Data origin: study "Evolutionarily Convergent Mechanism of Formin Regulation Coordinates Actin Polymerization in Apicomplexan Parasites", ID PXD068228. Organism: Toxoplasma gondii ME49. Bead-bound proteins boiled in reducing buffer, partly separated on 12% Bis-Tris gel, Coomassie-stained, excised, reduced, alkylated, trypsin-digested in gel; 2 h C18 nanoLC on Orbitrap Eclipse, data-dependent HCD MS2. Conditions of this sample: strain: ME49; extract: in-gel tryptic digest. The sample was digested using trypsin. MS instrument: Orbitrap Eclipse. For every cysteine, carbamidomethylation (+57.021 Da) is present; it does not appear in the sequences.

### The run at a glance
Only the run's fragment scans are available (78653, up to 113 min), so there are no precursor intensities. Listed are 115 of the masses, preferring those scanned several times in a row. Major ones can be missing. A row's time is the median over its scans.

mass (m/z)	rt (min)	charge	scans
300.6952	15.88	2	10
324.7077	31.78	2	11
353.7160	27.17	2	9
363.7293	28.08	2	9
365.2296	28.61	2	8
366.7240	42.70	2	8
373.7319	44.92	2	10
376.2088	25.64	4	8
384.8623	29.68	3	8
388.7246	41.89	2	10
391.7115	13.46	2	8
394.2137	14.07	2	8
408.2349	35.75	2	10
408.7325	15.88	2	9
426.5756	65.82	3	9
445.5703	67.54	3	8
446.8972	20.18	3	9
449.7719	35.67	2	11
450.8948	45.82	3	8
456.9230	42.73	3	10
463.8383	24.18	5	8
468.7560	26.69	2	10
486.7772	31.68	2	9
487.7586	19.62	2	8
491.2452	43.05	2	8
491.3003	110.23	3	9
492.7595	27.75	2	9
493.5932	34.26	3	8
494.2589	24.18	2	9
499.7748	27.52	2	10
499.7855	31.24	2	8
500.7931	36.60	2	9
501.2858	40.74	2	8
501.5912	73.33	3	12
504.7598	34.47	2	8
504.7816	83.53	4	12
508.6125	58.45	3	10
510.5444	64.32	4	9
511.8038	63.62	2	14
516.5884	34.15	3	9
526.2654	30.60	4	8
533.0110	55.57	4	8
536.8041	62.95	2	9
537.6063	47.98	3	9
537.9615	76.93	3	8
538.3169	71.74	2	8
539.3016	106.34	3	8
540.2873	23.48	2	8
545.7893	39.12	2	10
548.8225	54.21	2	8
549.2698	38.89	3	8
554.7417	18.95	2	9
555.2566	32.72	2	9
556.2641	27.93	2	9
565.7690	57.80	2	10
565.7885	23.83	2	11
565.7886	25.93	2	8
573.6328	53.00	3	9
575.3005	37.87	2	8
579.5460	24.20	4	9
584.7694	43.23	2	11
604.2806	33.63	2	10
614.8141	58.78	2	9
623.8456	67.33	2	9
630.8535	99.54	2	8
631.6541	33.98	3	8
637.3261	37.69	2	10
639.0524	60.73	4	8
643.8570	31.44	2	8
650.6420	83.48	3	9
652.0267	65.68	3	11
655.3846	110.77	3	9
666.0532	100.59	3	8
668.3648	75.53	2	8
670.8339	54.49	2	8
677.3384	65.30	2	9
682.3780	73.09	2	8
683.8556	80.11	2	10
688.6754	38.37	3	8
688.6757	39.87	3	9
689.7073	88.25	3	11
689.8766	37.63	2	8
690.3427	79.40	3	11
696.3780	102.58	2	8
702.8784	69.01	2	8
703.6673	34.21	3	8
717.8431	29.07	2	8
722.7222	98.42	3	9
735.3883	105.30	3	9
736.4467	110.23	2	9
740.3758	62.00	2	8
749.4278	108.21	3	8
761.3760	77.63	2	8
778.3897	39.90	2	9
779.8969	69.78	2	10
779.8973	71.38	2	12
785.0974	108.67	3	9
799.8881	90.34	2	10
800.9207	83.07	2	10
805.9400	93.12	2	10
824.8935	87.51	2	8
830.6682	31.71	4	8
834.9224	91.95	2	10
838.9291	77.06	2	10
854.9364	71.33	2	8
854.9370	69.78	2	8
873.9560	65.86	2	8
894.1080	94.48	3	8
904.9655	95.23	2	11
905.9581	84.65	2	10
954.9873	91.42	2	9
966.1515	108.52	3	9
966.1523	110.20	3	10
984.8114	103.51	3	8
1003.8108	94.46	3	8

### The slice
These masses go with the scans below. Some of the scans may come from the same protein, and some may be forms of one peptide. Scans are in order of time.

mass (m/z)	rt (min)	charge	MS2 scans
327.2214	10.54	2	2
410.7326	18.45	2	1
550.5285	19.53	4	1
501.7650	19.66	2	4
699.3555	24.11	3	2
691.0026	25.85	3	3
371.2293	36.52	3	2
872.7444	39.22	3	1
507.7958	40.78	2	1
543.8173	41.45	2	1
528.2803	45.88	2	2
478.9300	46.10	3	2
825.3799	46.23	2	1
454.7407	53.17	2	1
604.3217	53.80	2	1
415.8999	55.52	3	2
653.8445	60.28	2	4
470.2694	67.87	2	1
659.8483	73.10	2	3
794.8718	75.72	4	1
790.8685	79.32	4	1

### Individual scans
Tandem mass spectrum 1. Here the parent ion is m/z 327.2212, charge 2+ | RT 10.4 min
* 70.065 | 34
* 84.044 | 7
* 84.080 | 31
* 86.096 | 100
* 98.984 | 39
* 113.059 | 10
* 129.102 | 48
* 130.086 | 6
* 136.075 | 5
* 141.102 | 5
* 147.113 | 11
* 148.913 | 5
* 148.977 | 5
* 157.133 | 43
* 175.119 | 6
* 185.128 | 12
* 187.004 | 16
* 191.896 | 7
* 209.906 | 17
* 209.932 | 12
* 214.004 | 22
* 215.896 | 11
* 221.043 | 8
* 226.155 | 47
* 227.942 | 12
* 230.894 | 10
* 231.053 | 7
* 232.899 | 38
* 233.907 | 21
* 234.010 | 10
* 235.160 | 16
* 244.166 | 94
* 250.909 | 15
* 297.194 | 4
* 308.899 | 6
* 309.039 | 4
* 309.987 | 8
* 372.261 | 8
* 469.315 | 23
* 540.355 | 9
Assignments: no ion series assigned
Top candidate: unassigned

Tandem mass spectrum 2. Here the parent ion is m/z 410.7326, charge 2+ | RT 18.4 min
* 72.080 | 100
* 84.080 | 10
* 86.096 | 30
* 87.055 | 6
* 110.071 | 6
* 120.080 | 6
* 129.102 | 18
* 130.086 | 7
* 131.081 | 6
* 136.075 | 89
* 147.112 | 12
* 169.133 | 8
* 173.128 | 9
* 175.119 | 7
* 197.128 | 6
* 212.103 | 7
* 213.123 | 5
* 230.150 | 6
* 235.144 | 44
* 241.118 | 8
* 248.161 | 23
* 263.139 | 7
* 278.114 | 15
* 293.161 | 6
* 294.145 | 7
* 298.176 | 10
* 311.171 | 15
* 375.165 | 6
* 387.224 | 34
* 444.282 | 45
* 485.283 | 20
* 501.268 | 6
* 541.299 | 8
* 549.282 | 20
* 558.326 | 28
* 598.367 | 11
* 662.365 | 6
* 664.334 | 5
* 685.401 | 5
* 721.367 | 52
Assignments: {"147.112": "y1", "248.161": "y2", "444.282": "y4", "558.326": "y5", "263.139": "b2", "129.102": "y1-H2O", "130.086": "y1-NH3", "230.150": "y2-H2O", "541.299": "y5-NH3", "235.144": "a2", "169.133": "int PV-CO", "197.128": "int PV", "212.103": "int NP", "278.114": "int YN", "298.176": "int PVT", "311.171": "int NPV", "375.165": "int YNP", "72.080": "imm V", "84.080": "imm K-NH3", "87.055": "imm N", "136.075": "imm Y"}
Top candidate: VYNPVTK, secure

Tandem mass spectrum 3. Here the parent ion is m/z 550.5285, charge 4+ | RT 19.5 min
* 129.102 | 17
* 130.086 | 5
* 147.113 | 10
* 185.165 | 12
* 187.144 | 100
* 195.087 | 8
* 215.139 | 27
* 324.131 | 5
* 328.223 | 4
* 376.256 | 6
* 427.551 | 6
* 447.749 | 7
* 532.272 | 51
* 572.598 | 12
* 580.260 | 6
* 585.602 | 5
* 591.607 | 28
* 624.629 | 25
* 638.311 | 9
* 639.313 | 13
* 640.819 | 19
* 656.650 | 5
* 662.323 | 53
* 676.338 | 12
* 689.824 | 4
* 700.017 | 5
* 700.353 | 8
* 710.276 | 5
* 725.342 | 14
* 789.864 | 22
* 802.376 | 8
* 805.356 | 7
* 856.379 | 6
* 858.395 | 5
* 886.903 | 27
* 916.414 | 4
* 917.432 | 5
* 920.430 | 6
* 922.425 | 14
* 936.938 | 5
Assignments: {"147.113": "y1", "376.256": "y3", "532.272": "y9(2+)", "689.824": "y12(2+)", "725.342": "y13(2+)", "789.864": "y14(2+)", "858.395": "y15(2+)", "572.598": "y15(3+)", "886.903": "y16(2+)", "591.607": "y16(3+)", "624.629": "y17(3+)", "662.323": "y18(3+)", "700.017": "y19(3+)", "215.139": "b2", "328.223": "b3", "129.102": "y1-H2O", "130.086": "y1-NH3", "187.144": "a2", "195.087": "int GH", "324.131": "int GHE", "700.353": "y19(3+) M+1"}
Top candidate: TLLVGHEAEADSRDEAETKK, secure

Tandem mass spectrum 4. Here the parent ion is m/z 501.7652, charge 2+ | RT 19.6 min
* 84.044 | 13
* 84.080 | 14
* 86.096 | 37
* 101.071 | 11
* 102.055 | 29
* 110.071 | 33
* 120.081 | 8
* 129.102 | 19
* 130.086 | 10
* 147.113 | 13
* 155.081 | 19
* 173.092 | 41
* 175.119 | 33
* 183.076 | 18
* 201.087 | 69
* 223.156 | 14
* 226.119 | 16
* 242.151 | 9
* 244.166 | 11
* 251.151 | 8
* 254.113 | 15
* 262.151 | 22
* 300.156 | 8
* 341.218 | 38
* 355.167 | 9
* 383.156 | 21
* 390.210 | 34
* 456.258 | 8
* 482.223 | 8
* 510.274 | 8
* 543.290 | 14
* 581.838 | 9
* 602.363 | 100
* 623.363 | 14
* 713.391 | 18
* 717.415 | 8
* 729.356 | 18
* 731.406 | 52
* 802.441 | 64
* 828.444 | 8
Assignments: {"175.119": "y1", "262.151": "y2", "390.210": "y3", "602.363": "y5", "731.406": "y6", "802.441": "y7", "201.087": "b2", "713.391": "y6-H2O", "183.076": "b2-H2O", "254.113": "b3-H2O", "383.156": "b4-H2O", "482.223": "b5-H2O", "102.055": "a1", "173.092": "a2", "242.151": "int LQ", "300.156": "int AEV", "341.218": "int VLQ", "84.044": "imm E-H2O", "86.096": "imm L/I", "101.071": "imm Q"}
Top candidate: EAAEVLQSR, secure

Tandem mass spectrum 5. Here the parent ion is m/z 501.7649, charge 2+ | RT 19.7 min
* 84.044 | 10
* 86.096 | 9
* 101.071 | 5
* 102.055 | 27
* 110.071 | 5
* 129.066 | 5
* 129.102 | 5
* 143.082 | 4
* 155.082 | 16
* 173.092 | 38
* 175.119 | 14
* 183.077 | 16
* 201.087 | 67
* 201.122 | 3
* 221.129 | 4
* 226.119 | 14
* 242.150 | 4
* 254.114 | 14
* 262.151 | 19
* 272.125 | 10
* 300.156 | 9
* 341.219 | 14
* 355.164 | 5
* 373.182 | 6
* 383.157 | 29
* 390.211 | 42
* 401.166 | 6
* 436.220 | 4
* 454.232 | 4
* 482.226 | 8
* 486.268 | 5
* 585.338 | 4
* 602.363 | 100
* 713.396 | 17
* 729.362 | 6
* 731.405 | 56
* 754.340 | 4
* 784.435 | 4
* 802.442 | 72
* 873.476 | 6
Same precursor as scan 4 and at about the same time. Shared peaks include that scan's b2, y1, y2, y3, y5, y6 and y7.
Assignments: {"175.119": "y1", "262.151": "y2", "390.211": "y3", "602.363": "y5", "731.405": "y6", "802.442": "y7", "873.476": "y8", "201.087": "b2", "272.125": "b3", "401.166": "b4", "373.182": "y3-NH3", "486.268": "y4-NH3", "585.338": "y5-NH3", "713.396": "y6-H2O", "784.435": "y7-H2O", "183.077": "b2-H2O", "254.114": "b3-H2O", "383.157": "b4-H2O", "482.226": "b5-H2O", "102.055": "a1", "173.092": "a2", "143.082": "int AA", "242.150": "int LQ", "300.156": "int AEV", "341.219": "int VLQ", "84.044": "imm E-H2O", "86.096": "imm L/I", "101.071": "imm Q"}
Top candidate: EAAEVLQSR, secure

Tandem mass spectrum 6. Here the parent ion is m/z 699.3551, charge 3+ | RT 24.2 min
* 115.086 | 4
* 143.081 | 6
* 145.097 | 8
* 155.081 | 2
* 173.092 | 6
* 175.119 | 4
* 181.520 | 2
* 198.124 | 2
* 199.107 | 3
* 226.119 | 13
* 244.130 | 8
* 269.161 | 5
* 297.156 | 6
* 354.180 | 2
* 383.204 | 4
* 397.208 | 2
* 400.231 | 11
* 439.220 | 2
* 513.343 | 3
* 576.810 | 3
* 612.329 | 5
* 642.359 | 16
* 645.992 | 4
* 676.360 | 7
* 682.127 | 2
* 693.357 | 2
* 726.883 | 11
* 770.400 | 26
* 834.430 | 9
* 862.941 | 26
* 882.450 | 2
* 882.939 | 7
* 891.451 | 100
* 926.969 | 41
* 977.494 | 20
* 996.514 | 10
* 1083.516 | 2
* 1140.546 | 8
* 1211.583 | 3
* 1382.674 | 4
Assignments: {"175.119": "y1", "400.231": "y3", "642.359": "y5", "996.514": "y9", "576.810": "y10(2+)", "612.329": "y11(2+)", "676.360": "y12(2+)", "726.883": "y13(2+)", "770.400": "y14(2+)", "834.430": "y15(2+)", "862.941": "y16(2+)", "891.451": "y17(2+)", "926.969": "y18(2+)", "977.494": "y19(2+)", "143.081": "b2", "244.130": "b3", "383.204": "y3-NH3", "882.450": "y17-H2O(2+)", "882.939": "y17-NH3(2+)", "226.119": "b3-H2O", "297.156": "b4-H2O", "354.180": "b5-H2O", "1083.516": "b12-NH3", "115.086": "a2", "693.357": "p-H2O(3+)", "145.097": "int AT-CO", "155.081": "int AT-H2O", "173.092": "int AT"}
Top candidate: AATAGGQSTQARPAADLEPQR, secure

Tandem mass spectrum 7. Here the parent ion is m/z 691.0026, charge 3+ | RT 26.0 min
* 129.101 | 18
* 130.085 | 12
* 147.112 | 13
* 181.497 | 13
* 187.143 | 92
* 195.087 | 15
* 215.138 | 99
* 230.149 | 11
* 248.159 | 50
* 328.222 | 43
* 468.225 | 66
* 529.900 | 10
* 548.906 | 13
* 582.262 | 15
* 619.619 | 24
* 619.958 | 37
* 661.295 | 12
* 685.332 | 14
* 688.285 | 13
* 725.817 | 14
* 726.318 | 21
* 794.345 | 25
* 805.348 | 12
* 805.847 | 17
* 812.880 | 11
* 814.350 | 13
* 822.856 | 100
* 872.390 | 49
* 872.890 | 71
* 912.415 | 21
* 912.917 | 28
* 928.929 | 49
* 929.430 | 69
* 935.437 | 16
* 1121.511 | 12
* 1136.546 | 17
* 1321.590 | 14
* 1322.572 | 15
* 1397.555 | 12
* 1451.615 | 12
Against scan 3, this peptide measures about 128.10 Da lighter. Shared peaks include scan 3's b2, b3 and y1. Moved by the same mass, divided by the ion's charge: that scan's y3 to 248.159 (y2 here), y9(2+) to 468.225 (y8(2+) here), y13(2+) to 661.295 (y12(2+) here), y14(2+) to 725.817 (y13(2+) here), y15(2+) to 794.345 (y14(2+) here).
Assignments: {"147.112": "y1", "248.159": "y2", "935.437": "y8", "468.225": "y8(2+)", "1121.511": "y10", "1321.590": "y12", "661.295": "y12(2+)", "725.817": "y13(2+)", "794.345": "y14(2+)", "822.856": "y15(2+)", "872.390": "y16(2+)", "928.929": "y17(2+)", "619.619": "y17(3+)", "215.138": "b2", "328.222": "b3", "1136.546": "b11", "912.415": "b17(2+)", "129.101": "y1-H2O", "130.085": "y1-NH3", "230.149": "y2-H2O", "814.350": "y15-NH3(2+)", "187.143": "a2", "685.332": "p-NH3(3+)", "195.087": "int GH", "619.958": "y17(3+) M+1", "726.318": "y13(2+) M+1", "872.890": "y16(2+) M+1", "912.917": "b17(2+) M+1", "929.430": "y17(2+) M+1"}
Top candidate: TLLVGHEAEADSRDEAETK, secure

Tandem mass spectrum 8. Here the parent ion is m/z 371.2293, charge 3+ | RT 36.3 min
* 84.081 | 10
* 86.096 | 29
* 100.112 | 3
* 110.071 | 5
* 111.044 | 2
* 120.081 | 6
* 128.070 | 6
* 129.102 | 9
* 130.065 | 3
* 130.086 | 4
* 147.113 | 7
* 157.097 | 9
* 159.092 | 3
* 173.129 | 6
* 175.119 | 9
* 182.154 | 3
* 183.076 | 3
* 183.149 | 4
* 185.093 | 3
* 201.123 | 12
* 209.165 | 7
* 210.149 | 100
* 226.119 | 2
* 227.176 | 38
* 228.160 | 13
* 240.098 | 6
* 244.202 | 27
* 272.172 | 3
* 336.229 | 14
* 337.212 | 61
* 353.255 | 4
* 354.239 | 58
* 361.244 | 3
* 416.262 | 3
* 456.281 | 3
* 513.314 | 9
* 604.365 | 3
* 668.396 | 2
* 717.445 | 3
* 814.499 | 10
Assignments: {"147.113": "y1", "361.244": "y3", "604.365": "y5", "717.445": "y6", "814.499": "y7", "272.172": "y7(3+)", "456.281": "y8(2+)", "201.123": "b2", "129.102": "y1-H2O", "130.086": "y1-NH3", "173.129": "a2", "84.081": "imm K-NH3", "86.096": "imm L/I"}
Top candidate: LSPPIKDTLK, secure

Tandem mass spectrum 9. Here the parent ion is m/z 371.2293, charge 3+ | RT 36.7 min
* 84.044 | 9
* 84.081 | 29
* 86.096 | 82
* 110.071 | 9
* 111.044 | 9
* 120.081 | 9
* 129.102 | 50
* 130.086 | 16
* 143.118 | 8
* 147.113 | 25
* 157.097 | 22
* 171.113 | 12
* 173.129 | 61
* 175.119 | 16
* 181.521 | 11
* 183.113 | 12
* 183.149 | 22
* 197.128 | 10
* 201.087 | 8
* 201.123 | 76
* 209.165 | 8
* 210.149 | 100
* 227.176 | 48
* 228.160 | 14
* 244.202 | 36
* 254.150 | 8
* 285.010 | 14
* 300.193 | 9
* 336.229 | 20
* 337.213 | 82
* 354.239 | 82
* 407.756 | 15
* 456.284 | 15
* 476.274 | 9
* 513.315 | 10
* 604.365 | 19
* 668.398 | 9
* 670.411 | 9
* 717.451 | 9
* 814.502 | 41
The same precursor as scan 8 and at about the same time. The peaks in common include scan 8's b2, y1, y5, y6, y7 and y8(2+).
Assignments: {"147.113": "y1", "476.274": "y4", "604.365": "y5", "717.451": "y6", "814.502": "y7", "407.756": "y7(2+)", "456.284": "y8(2+)", "201.123": "b2", "129.102": "y1-H2O", "130.086": "y1-NH3", "183.113": "b2-H2O", "173.129": "a2", "668.398": "int PIKDTL", "84.081": "imm K-NH3", "86.096": "imm L/I"}
Top candidate: LSPPIKDTLK, secure

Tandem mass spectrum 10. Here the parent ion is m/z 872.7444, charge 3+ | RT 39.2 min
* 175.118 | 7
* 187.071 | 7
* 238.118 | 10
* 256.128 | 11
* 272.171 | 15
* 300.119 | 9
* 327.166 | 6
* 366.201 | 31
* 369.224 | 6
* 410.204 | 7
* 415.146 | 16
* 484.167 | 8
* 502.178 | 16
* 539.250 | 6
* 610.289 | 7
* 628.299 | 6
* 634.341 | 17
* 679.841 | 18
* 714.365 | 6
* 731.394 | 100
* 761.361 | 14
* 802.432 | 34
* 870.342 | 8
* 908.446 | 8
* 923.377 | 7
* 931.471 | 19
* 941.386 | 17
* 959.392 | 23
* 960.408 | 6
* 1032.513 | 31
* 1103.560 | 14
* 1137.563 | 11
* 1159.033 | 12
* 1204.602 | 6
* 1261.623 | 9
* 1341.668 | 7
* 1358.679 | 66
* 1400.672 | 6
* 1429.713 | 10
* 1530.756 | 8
Assignments: {"175.118": "y1", "272.171": "y2", "634.341": "y5", "731.394": "y6", "366.201": "y6(2+)", "802.432": "y7", "931.471": "y8", "1032.513": "y9", "1103.560": "y10", "1204.602": "y11", "1261.623": "y12", "1358.679": "y13", "679.841": "y13(2+)", "1429.713": "y14", "1530.756": "y15", "908.446": "y18(2+)", "1159.033": "y23(2+)", "187.071": "b2", "714.365": "y6-NH3", "238.118": "int PGT-H2O", "256.128": "int PGT", "300.119": "int PSD", "327.166": "int TAPG", "415.146": "int PSDD", "502.178": "int PSDDS"}
Top candidate: ADIPSDDSPSTTAPGTATEAPPQHPR, secure

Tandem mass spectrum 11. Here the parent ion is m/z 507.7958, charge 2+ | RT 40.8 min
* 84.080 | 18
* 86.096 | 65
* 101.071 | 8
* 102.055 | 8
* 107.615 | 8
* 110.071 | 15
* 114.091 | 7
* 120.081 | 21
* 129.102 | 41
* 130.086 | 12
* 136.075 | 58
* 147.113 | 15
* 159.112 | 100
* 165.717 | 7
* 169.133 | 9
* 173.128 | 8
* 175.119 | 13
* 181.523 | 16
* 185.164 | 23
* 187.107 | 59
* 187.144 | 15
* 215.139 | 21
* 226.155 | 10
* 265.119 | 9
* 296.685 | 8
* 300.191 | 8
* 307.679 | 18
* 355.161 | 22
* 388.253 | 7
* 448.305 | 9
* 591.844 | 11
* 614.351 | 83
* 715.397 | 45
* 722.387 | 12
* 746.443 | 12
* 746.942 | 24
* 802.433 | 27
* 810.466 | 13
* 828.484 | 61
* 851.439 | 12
Assignments: {"147.113": "y1", "388.253": "y3", "614.351": "y5", "307.679": "y5(2+)", "715.397": "y6", "828.484": "y7", "187.107": "b2", "300.191": "b3", "129.102": "y1-H2O", "130.086": "y1-NH3", "810.466": "y7-H2O", "159.112": "a2", "187.144": "int LT-CO", "215.139": "int LT", "355.161": "int PEQ", "84.080": "imm K-NH3", "86.096": "imm L/I", "101.071": "imm Q", "102.055": "imm E"}
Top candidate: SVLTPEQLK, secure

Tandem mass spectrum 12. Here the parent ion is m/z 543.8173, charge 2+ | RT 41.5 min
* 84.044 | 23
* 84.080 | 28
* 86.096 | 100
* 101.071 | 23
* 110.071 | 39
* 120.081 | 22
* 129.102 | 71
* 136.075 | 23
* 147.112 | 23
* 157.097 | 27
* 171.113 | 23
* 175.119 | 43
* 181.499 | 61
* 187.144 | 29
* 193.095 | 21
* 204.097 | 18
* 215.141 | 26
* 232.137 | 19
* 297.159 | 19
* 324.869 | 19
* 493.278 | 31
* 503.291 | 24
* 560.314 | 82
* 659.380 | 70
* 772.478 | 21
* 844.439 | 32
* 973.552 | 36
Assignments: {"175.119": "y1", "503.291": "y4", "560.314": "y5", "659.380": "y6", "772.478": "y7", "973.552": "y10", "171.113": "b2", "297.159": "b4-H2O", "129.102": "int VG-CO", "157.097": "int VG", "84.044": "imm Q-NH3", "86.096": "imm L/I", "101.071": "imm Q"}
Top candidate: LGGSLVGVTQR, secure

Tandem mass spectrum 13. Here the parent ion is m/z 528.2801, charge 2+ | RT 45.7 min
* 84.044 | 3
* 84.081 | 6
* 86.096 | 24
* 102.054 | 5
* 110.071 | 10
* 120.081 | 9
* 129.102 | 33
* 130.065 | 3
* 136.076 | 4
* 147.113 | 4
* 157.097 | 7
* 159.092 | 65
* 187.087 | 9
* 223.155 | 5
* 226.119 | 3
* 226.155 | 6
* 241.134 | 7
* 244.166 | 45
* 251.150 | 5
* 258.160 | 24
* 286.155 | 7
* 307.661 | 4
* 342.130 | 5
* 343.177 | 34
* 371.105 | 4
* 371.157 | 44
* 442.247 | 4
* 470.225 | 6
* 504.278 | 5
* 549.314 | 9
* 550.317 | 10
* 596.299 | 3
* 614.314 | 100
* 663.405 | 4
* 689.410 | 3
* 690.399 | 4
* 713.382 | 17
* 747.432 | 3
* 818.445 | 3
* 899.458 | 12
Assignments: {"147.113": "y1", "244.166": "y2", "614.314": "y6", "307.661": "y6(2+)", "713.382": "y7", "899.458": "y8", "157.097": "b2", "343.177": "b3", "442.247": "b4", "226.155": "y2-H2O", "596.299": "y6-H2O", "129.102": "a2", "258.160": "int VW-CO", "286.155": "int VW", "371.157": "int PSAD", "84.081": "imm K-NH3", "159.092": "imm W"}
Top candidate: GVWVPSADPK, secure

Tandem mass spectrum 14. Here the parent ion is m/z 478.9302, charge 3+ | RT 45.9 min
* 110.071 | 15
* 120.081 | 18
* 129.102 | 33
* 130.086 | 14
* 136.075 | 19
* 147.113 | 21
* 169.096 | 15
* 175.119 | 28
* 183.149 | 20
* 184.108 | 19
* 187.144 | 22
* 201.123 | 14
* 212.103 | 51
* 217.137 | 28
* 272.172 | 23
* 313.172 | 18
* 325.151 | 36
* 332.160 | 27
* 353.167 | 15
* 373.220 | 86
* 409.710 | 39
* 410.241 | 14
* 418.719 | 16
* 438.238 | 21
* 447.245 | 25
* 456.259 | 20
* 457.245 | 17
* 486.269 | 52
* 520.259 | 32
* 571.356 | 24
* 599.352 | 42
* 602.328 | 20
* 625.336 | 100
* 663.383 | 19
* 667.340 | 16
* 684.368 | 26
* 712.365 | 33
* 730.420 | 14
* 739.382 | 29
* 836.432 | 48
Assignments: {"147.113": "y1", "457.245": "y3", "625.336": "y5", "313.172": "y5(2+)", "739.382": "y6", "836.432": "y7", "418.719": "y7(2+)", "486.269": "b6", "599.352": "b7", "129.102": "y1-H2O", "130.086": "y1-NH3", "571.356": "a7", "332.160": "int PAY", "120.081": "imm F", "136.075": "imm Y"}
Top candidate: KAAASGIPNPAYFK, probable

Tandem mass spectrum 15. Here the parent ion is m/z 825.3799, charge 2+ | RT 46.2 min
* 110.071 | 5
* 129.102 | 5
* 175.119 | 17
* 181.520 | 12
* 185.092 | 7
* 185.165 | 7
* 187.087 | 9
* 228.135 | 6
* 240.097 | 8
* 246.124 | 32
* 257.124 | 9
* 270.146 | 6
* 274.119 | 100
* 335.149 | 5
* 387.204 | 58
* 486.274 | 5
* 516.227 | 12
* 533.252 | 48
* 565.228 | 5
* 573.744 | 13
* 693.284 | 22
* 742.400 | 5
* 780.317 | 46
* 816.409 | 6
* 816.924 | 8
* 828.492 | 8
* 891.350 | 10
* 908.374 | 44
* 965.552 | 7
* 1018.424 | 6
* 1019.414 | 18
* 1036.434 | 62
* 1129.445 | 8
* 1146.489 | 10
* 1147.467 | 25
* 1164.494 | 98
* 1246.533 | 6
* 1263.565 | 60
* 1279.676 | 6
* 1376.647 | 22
Assignments: {"175.119": "y1", "335.149": "y2", "533.252": "y4", "693.284": "y5", "780.317": "y6", "908.374": "y7", "1036.434": "y8", "1164.494": "y9", "1263.565": "y10", "1376.647": "y11", "274.119": "b2", "387.204": "b3", "486.274": "b4", "516.227": "y4-NH3", "891.350": "y7-NH3", "1018.424": "y8-H2O", "1019.414": "y8-NH3", "1146.489": "y9-H2O", "1147.467": "y9-NH3", "573.744": "y9-H2O(2+)", "1246.533": "y10-NH3", "246.124": "a2", "228.135": "int VQ", "257.124": "int QQ"}
Top candidate: SWLVQQQSCPTCR, secure

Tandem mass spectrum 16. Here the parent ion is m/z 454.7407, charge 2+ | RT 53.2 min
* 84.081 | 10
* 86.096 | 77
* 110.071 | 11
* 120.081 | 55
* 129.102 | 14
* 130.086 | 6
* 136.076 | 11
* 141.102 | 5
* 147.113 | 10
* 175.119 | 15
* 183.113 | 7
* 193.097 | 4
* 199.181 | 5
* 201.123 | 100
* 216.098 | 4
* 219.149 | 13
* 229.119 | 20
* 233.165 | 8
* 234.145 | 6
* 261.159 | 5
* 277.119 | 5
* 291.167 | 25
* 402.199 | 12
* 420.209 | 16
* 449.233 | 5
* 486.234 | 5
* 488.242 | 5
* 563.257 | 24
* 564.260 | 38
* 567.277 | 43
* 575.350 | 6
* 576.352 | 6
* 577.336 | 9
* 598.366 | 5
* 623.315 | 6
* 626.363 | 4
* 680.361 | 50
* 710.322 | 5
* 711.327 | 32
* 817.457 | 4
Assignments: {"147.113": "y1", "234.145": "y2", "291.167": "y3", "420.209": "y4", "567.277": "y5", "680.361": "y6", "229.119": "b2", "129.102": "y1-H2O", "130.086": "y1-NH3", "402.199": "y4-H2O", "201.123": "a2", "233.165": "int LF-CO", "261.159": "int LF", "277.119": "int FE", "84.081": "imm K-NH3", "86.096": "imm L/I", "120.081": "imm F"}
Top candidate: DLLFEGSK, secure

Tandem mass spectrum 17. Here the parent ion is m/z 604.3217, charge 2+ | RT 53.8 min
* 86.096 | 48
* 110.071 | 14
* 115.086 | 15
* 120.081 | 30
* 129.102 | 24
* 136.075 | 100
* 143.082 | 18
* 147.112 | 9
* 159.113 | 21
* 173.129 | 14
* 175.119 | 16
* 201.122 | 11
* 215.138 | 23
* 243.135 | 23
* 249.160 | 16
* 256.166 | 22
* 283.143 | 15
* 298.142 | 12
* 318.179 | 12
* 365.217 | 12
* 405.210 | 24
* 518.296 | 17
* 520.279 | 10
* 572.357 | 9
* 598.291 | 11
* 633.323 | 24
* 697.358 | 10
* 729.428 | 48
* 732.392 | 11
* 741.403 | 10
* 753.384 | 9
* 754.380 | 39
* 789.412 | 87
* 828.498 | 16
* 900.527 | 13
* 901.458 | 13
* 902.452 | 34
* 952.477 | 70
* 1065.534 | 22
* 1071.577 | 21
Assignments: {"147.112": "y1", "318.179": "y3", "405.210": "y4", "518.296": "y5", "633.323": "y6", "732.392": "y7", "789.412": "y8", "952.477": "y9", "143.082": "b2", "256.166": "b3", "129.102": "y1-H2O", "115.086": "a2", "173.129": "int IS-CO", "201.122": "int IS", "86.096": "imm L/I", "136.075": "imm Y"}
Top candidate: AALYGVDISGNK, secure

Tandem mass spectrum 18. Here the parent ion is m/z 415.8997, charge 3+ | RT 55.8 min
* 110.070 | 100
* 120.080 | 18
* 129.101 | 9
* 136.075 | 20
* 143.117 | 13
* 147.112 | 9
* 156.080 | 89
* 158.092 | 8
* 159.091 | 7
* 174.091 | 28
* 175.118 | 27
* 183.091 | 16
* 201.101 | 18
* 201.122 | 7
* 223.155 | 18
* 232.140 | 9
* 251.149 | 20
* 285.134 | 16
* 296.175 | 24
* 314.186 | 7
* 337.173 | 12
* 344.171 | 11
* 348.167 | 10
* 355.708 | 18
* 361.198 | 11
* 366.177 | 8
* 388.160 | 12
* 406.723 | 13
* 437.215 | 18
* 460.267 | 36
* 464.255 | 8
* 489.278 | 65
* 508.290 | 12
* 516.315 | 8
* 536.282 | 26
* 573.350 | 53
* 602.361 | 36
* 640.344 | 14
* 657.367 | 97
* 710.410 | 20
Assignments: {"175.118": "y1", "361.198": "y2", "460.267": "y3", "573.350": "y4", "710.410": "y5", "355.708": "y5(2+)", "251.149": "b2", "366.177": "b3", "437.215": "b4", "536.282": "b5", "337.173": "b6(2+)", "158.092": "y1-NH3", "344.171": "y2-NH3", "348.167": "b3-H2O", "223.155": "a2", "508.290": "a5", "110.070": "imm H", "159.091": "imm W"}
Top candidate: HLDAVHLVWR, secure

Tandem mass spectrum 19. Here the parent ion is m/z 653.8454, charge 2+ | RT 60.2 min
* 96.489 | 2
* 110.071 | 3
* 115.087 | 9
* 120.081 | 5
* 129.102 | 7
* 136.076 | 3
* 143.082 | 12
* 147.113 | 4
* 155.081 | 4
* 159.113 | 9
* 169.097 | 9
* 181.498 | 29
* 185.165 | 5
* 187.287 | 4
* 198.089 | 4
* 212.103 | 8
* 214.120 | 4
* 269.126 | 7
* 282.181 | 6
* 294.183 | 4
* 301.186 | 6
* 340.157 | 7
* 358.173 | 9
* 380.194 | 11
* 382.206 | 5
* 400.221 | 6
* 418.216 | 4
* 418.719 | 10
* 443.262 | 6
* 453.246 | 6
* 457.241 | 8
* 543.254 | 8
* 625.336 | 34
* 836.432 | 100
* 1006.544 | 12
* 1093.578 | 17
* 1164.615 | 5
Compared with scan 14, the neutral mass is about 128.09 Da lighter. The peaks in common include that scan's y1, y3, y5, y7 and y7(2+). Moved by the same mass: scan 14's b6 to 358.173 (b5 here).
Assignments: {"147.113": "y1", "294.183": "y2", "457.241": "y3", "625.336": "y5", "836.432": "y7", "418.719": "y7(2+)", "1006.544": "y9", "1093.578": "y10", "1164.615": "y11", "143.082": "b2", "214.120": "b3", "358.173": "b5", "129.102": "y1-H2O", "340.157": "b5-H2O", "453.246": "b6-H2O", "115.087": "a2", "169.097": "int PA", "212.103": "int PN", "380.194": "int PNPA", "543.254": "int PNPAY", "120.081": "imm F", "136.076": "imm Y"}
Top candidate: AAASGIPNPAYFK, secure

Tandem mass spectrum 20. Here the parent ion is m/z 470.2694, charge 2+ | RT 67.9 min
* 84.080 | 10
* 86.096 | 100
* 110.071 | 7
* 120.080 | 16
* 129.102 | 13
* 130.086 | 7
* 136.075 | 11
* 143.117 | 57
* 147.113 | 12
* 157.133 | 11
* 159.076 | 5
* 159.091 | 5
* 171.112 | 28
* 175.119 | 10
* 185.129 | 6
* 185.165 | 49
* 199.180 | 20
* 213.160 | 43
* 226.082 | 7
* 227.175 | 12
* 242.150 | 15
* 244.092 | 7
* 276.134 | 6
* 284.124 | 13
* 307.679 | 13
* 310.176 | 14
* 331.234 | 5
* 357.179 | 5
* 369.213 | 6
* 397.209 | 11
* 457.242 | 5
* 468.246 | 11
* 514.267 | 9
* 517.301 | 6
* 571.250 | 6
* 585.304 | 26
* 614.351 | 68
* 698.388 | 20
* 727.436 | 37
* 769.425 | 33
Assignments: {"147.113": "y1", "310.176": "y2", "457.242": "y3", "514.267": "y4", "585.304": "y5", "698.388": "y6", "769.425": "y7", "171.112": "b2", "242.150": "b3", "129.102": "y1-H2O", "130.086": "y1-NH3", "143.117": "a2", "157.133": "int LA-CO", "185.129": "int LA", "276.134": "int AGF", "84.080": "imm K-NH3", "86.096": "imm L/I", "120.080": "imm F", "136.075": "imm Y"}
Top candidate: GLALAGFYK, secure

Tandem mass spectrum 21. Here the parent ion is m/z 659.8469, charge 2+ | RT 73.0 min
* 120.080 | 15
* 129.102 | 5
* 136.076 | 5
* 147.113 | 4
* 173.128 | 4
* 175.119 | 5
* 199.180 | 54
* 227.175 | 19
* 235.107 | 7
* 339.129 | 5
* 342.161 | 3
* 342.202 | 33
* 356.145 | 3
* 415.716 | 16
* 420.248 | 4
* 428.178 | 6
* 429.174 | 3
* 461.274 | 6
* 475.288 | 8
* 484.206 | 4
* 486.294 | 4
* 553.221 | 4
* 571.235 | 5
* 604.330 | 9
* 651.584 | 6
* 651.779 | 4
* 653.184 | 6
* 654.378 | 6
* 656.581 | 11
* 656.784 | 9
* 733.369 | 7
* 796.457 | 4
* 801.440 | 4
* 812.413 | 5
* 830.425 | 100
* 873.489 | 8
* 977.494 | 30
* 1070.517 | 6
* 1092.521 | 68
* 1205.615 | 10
Assignments: {"147.113": "y1", "475.288": "y4", "604.330": "y5", "733.369": "y6", "830.425": "y7", "415.716": "y7(2+)", "977.494": "y8", "1092.521": "y9", "1205.615": "y10", "227.175": "b2", "342.202": "b3", "129.102": "y1-H2O", "812.413": "y7-H2O", "199.180": "a2", "356.145": "int PEE", "484.206": "int PEEQ", "571.235": "int PEEQS", "120.080": "imm F"}
Top candidate: LLDFPEEQSLK, secure

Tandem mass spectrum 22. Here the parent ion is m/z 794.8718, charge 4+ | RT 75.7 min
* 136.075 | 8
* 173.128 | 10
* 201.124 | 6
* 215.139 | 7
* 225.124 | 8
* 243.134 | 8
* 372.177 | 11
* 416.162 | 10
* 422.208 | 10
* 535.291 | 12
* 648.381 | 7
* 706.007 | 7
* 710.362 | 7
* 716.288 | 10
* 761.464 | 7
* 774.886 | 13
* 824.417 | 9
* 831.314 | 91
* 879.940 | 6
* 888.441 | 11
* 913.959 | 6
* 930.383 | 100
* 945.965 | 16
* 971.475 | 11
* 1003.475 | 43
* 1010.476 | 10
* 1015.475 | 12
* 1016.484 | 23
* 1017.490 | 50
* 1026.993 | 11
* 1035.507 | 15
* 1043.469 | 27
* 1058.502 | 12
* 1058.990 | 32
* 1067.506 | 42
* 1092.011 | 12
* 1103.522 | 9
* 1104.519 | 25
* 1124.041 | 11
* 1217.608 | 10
Assignments: {"422.208": "y3", "535.291": "y4", "648.381": "y5", "761.464": "y6", "710.362": "y11(2+)", "774.886": "y12(2+)", "824.417": "y13(2+)", "888.441": "y14(2+)", "945.965": "y15(2+)", "1003.475": "y16(2+)", "1067.506": "y17(2+)", "1124.041": "y18(2+)", "1016.484": "y25(3+)", "716.288": "b6", "831.314": "b7", "416.162": "b7(2+)", "930.383": "b8", "1043.469": "b9", "879.940": "y14-NH3(2+)", "913.959": "y15-CH4SO(2+)", "971.475": "y16-CH4SO(2+)", "1035.507": "y17-CH4SO(2+)", "1058.502": "y17-H2O(2+)", "1058.990": "y17-NH3(2+)", "1015.475": "a9"}
Top candidate: ERGEEDDVIQDDQVEEREEDLLLM[+15.9949]QK, secure

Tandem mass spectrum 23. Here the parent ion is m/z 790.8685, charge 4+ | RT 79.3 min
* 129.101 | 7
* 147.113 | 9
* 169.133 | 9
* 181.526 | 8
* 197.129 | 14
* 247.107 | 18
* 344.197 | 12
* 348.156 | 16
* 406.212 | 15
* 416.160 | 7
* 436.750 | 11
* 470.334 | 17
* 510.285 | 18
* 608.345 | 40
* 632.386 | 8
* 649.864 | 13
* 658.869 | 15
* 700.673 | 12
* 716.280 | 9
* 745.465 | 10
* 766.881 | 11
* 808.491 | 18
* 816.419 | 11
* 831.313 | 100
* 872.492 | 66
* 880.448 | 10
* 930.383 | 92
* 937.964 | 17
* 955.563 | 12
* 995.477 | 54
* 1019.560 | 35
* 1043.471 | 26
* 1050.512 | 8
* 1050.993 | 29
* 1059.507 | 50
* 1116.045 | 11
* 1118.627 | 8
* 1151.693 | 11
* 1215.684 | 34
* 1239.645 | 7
Against scan 22, the neutral mass is about 16.01 Da lighter. Recurring here: scan 22's b6, b7, b7(2+), b8 and b9. Moved by the same mass, divided by the ion's charge: that scan's y6 to 745.465, y12(2+) to 766.881, y13(2+) to 816.419, y14(2+) to 880.448, y15(2+) to 937.964.
Assignments: {"147.113": "y1", "406.212": "y3", "632.386": "y5", "745.465": "y6", "766.881": "y12(2+)", "816.419": "y13(2+)", "880.448": "y14(2+)", "937.964": "y15(2+)", "995.477": "y16(2+)", "1059.507": "y17(2+)", "1116.045": "y18(2+)", "716.280": "b6", "831.313": "b7", "416.160": "b7(2+)", "930.383": "b8", "1043.471": "b9", "129.101": "y1-H2O", "1050.512": "y17-H2O(2+)", "1050.993": "y17-NH3(2+)"}
Top candidate: ERGEEDDVIQDDQVEEREEDLLLMQK, secure
Looks chimeric with: YTTPVFPM[+15.9949]SAPLIK [z=2] - y4 470.334, y8 872.492, y9 1019.560, y10 1118.627, y11 1215.684

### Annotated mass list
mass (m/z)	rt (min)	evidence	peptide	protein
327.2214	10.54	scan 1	unknown	-
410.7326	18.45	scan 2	VYNPVTK	Calreticulin family protein (A0A125YME5)
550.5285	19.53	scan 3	TLLVGHEAEADSRDEAETKK	Calreticulin family protein (A0A125YME5)
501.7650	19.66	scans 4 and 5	EAAEVLQSR	Calreticulin family protein (A0A125YME5)
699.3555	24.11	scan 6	AATAGGQSTQARPAADLEPQR	Calreticulin family protein (A0A125YME5)
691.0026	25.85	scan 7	TLLVGHEAEADSRDEAETK	Calreticulin family protein (A0A125YME5)
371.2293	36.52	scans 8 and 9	LSPPIKDTLK	Calreticulin family protein (A0A125YME5)
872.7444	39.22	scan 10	ADIPSDDSPSTTAPGTATEAPPQHPR	RING-type E3 ubiquitin transferase (A0A125YZI9)
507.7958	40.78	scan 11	SVLTPEQLK	Transmembrane protein (S8G0F1)
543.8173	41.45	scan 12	LGGSLVGVTQR	Transmembrane protein (S8G0F1)
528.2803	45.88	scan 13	GVWVPSADPK	Calreticulin family protein (A0A125YME5)
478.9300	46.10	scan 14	KAAASGIPNPAYFK	Calreticulin family protein (A0A125YME5)
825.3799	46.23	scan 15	SWLVQQQSCPTCR	RING-type E3 ubiquitin transferase (A0A125YZI9)
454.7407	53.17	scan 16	DLLFEGSK	RING-type E3 ubiquitin transferase (A0A125YZI9)
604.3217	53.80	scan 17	AALYGVDISGNK	Transmembrane protein (S8G0F1)
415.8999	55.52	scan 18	HLDAVHLVWR	Calreticulin family protein (A0A125YME5)
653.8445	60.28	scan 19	AAASGIPNPAYFK	Calreticulin family protein (A0A125YME5)
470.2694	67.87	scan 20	GLALAGFYK	Transmembrane protein (S8G0F1)
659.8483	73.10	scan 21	LLDFPEEQSLK	Calreticulin family protein (A0A125YME5)
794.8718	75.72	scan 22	ERGEEDDVIQDDQVEEREEDLLLM[+15.9949]QK	Calreticulin family protein (A0A125YME5)
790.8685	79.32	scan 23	ERGEEDDVIQDDQVEEREEDLLLMQK	Calreticulin family protein (A0A125YME5)

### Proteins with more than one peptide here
- Scans 2, 3, 4, 5, 6, 7, 8, 9, 13, 14, 18, 19, 21, 22 and 23: 12 peptides of Calreticulin family protein (TGME49_310320, A0A125YME5). These scans cover residues 96-142, 169-177, 213-222, 258-267, 291-301, 330-336, 395-427 and 486-495 of its 578 residues.
- Scans 10, 15 and 16: 3 peptides of RING-type E3 ubiquitin transferase (TGME49_304460, A0A125YZI9). These scans cover residues 306-313 and 328-366 of its 710 residues.
- Scans 11, 12, 17 and 20: 4 peptides of Transmembrane protein (TGME49_248300, S8G0F1). These scans cover residues 444-452, 560-571, 824-832 and 848-858 of its 893 residues.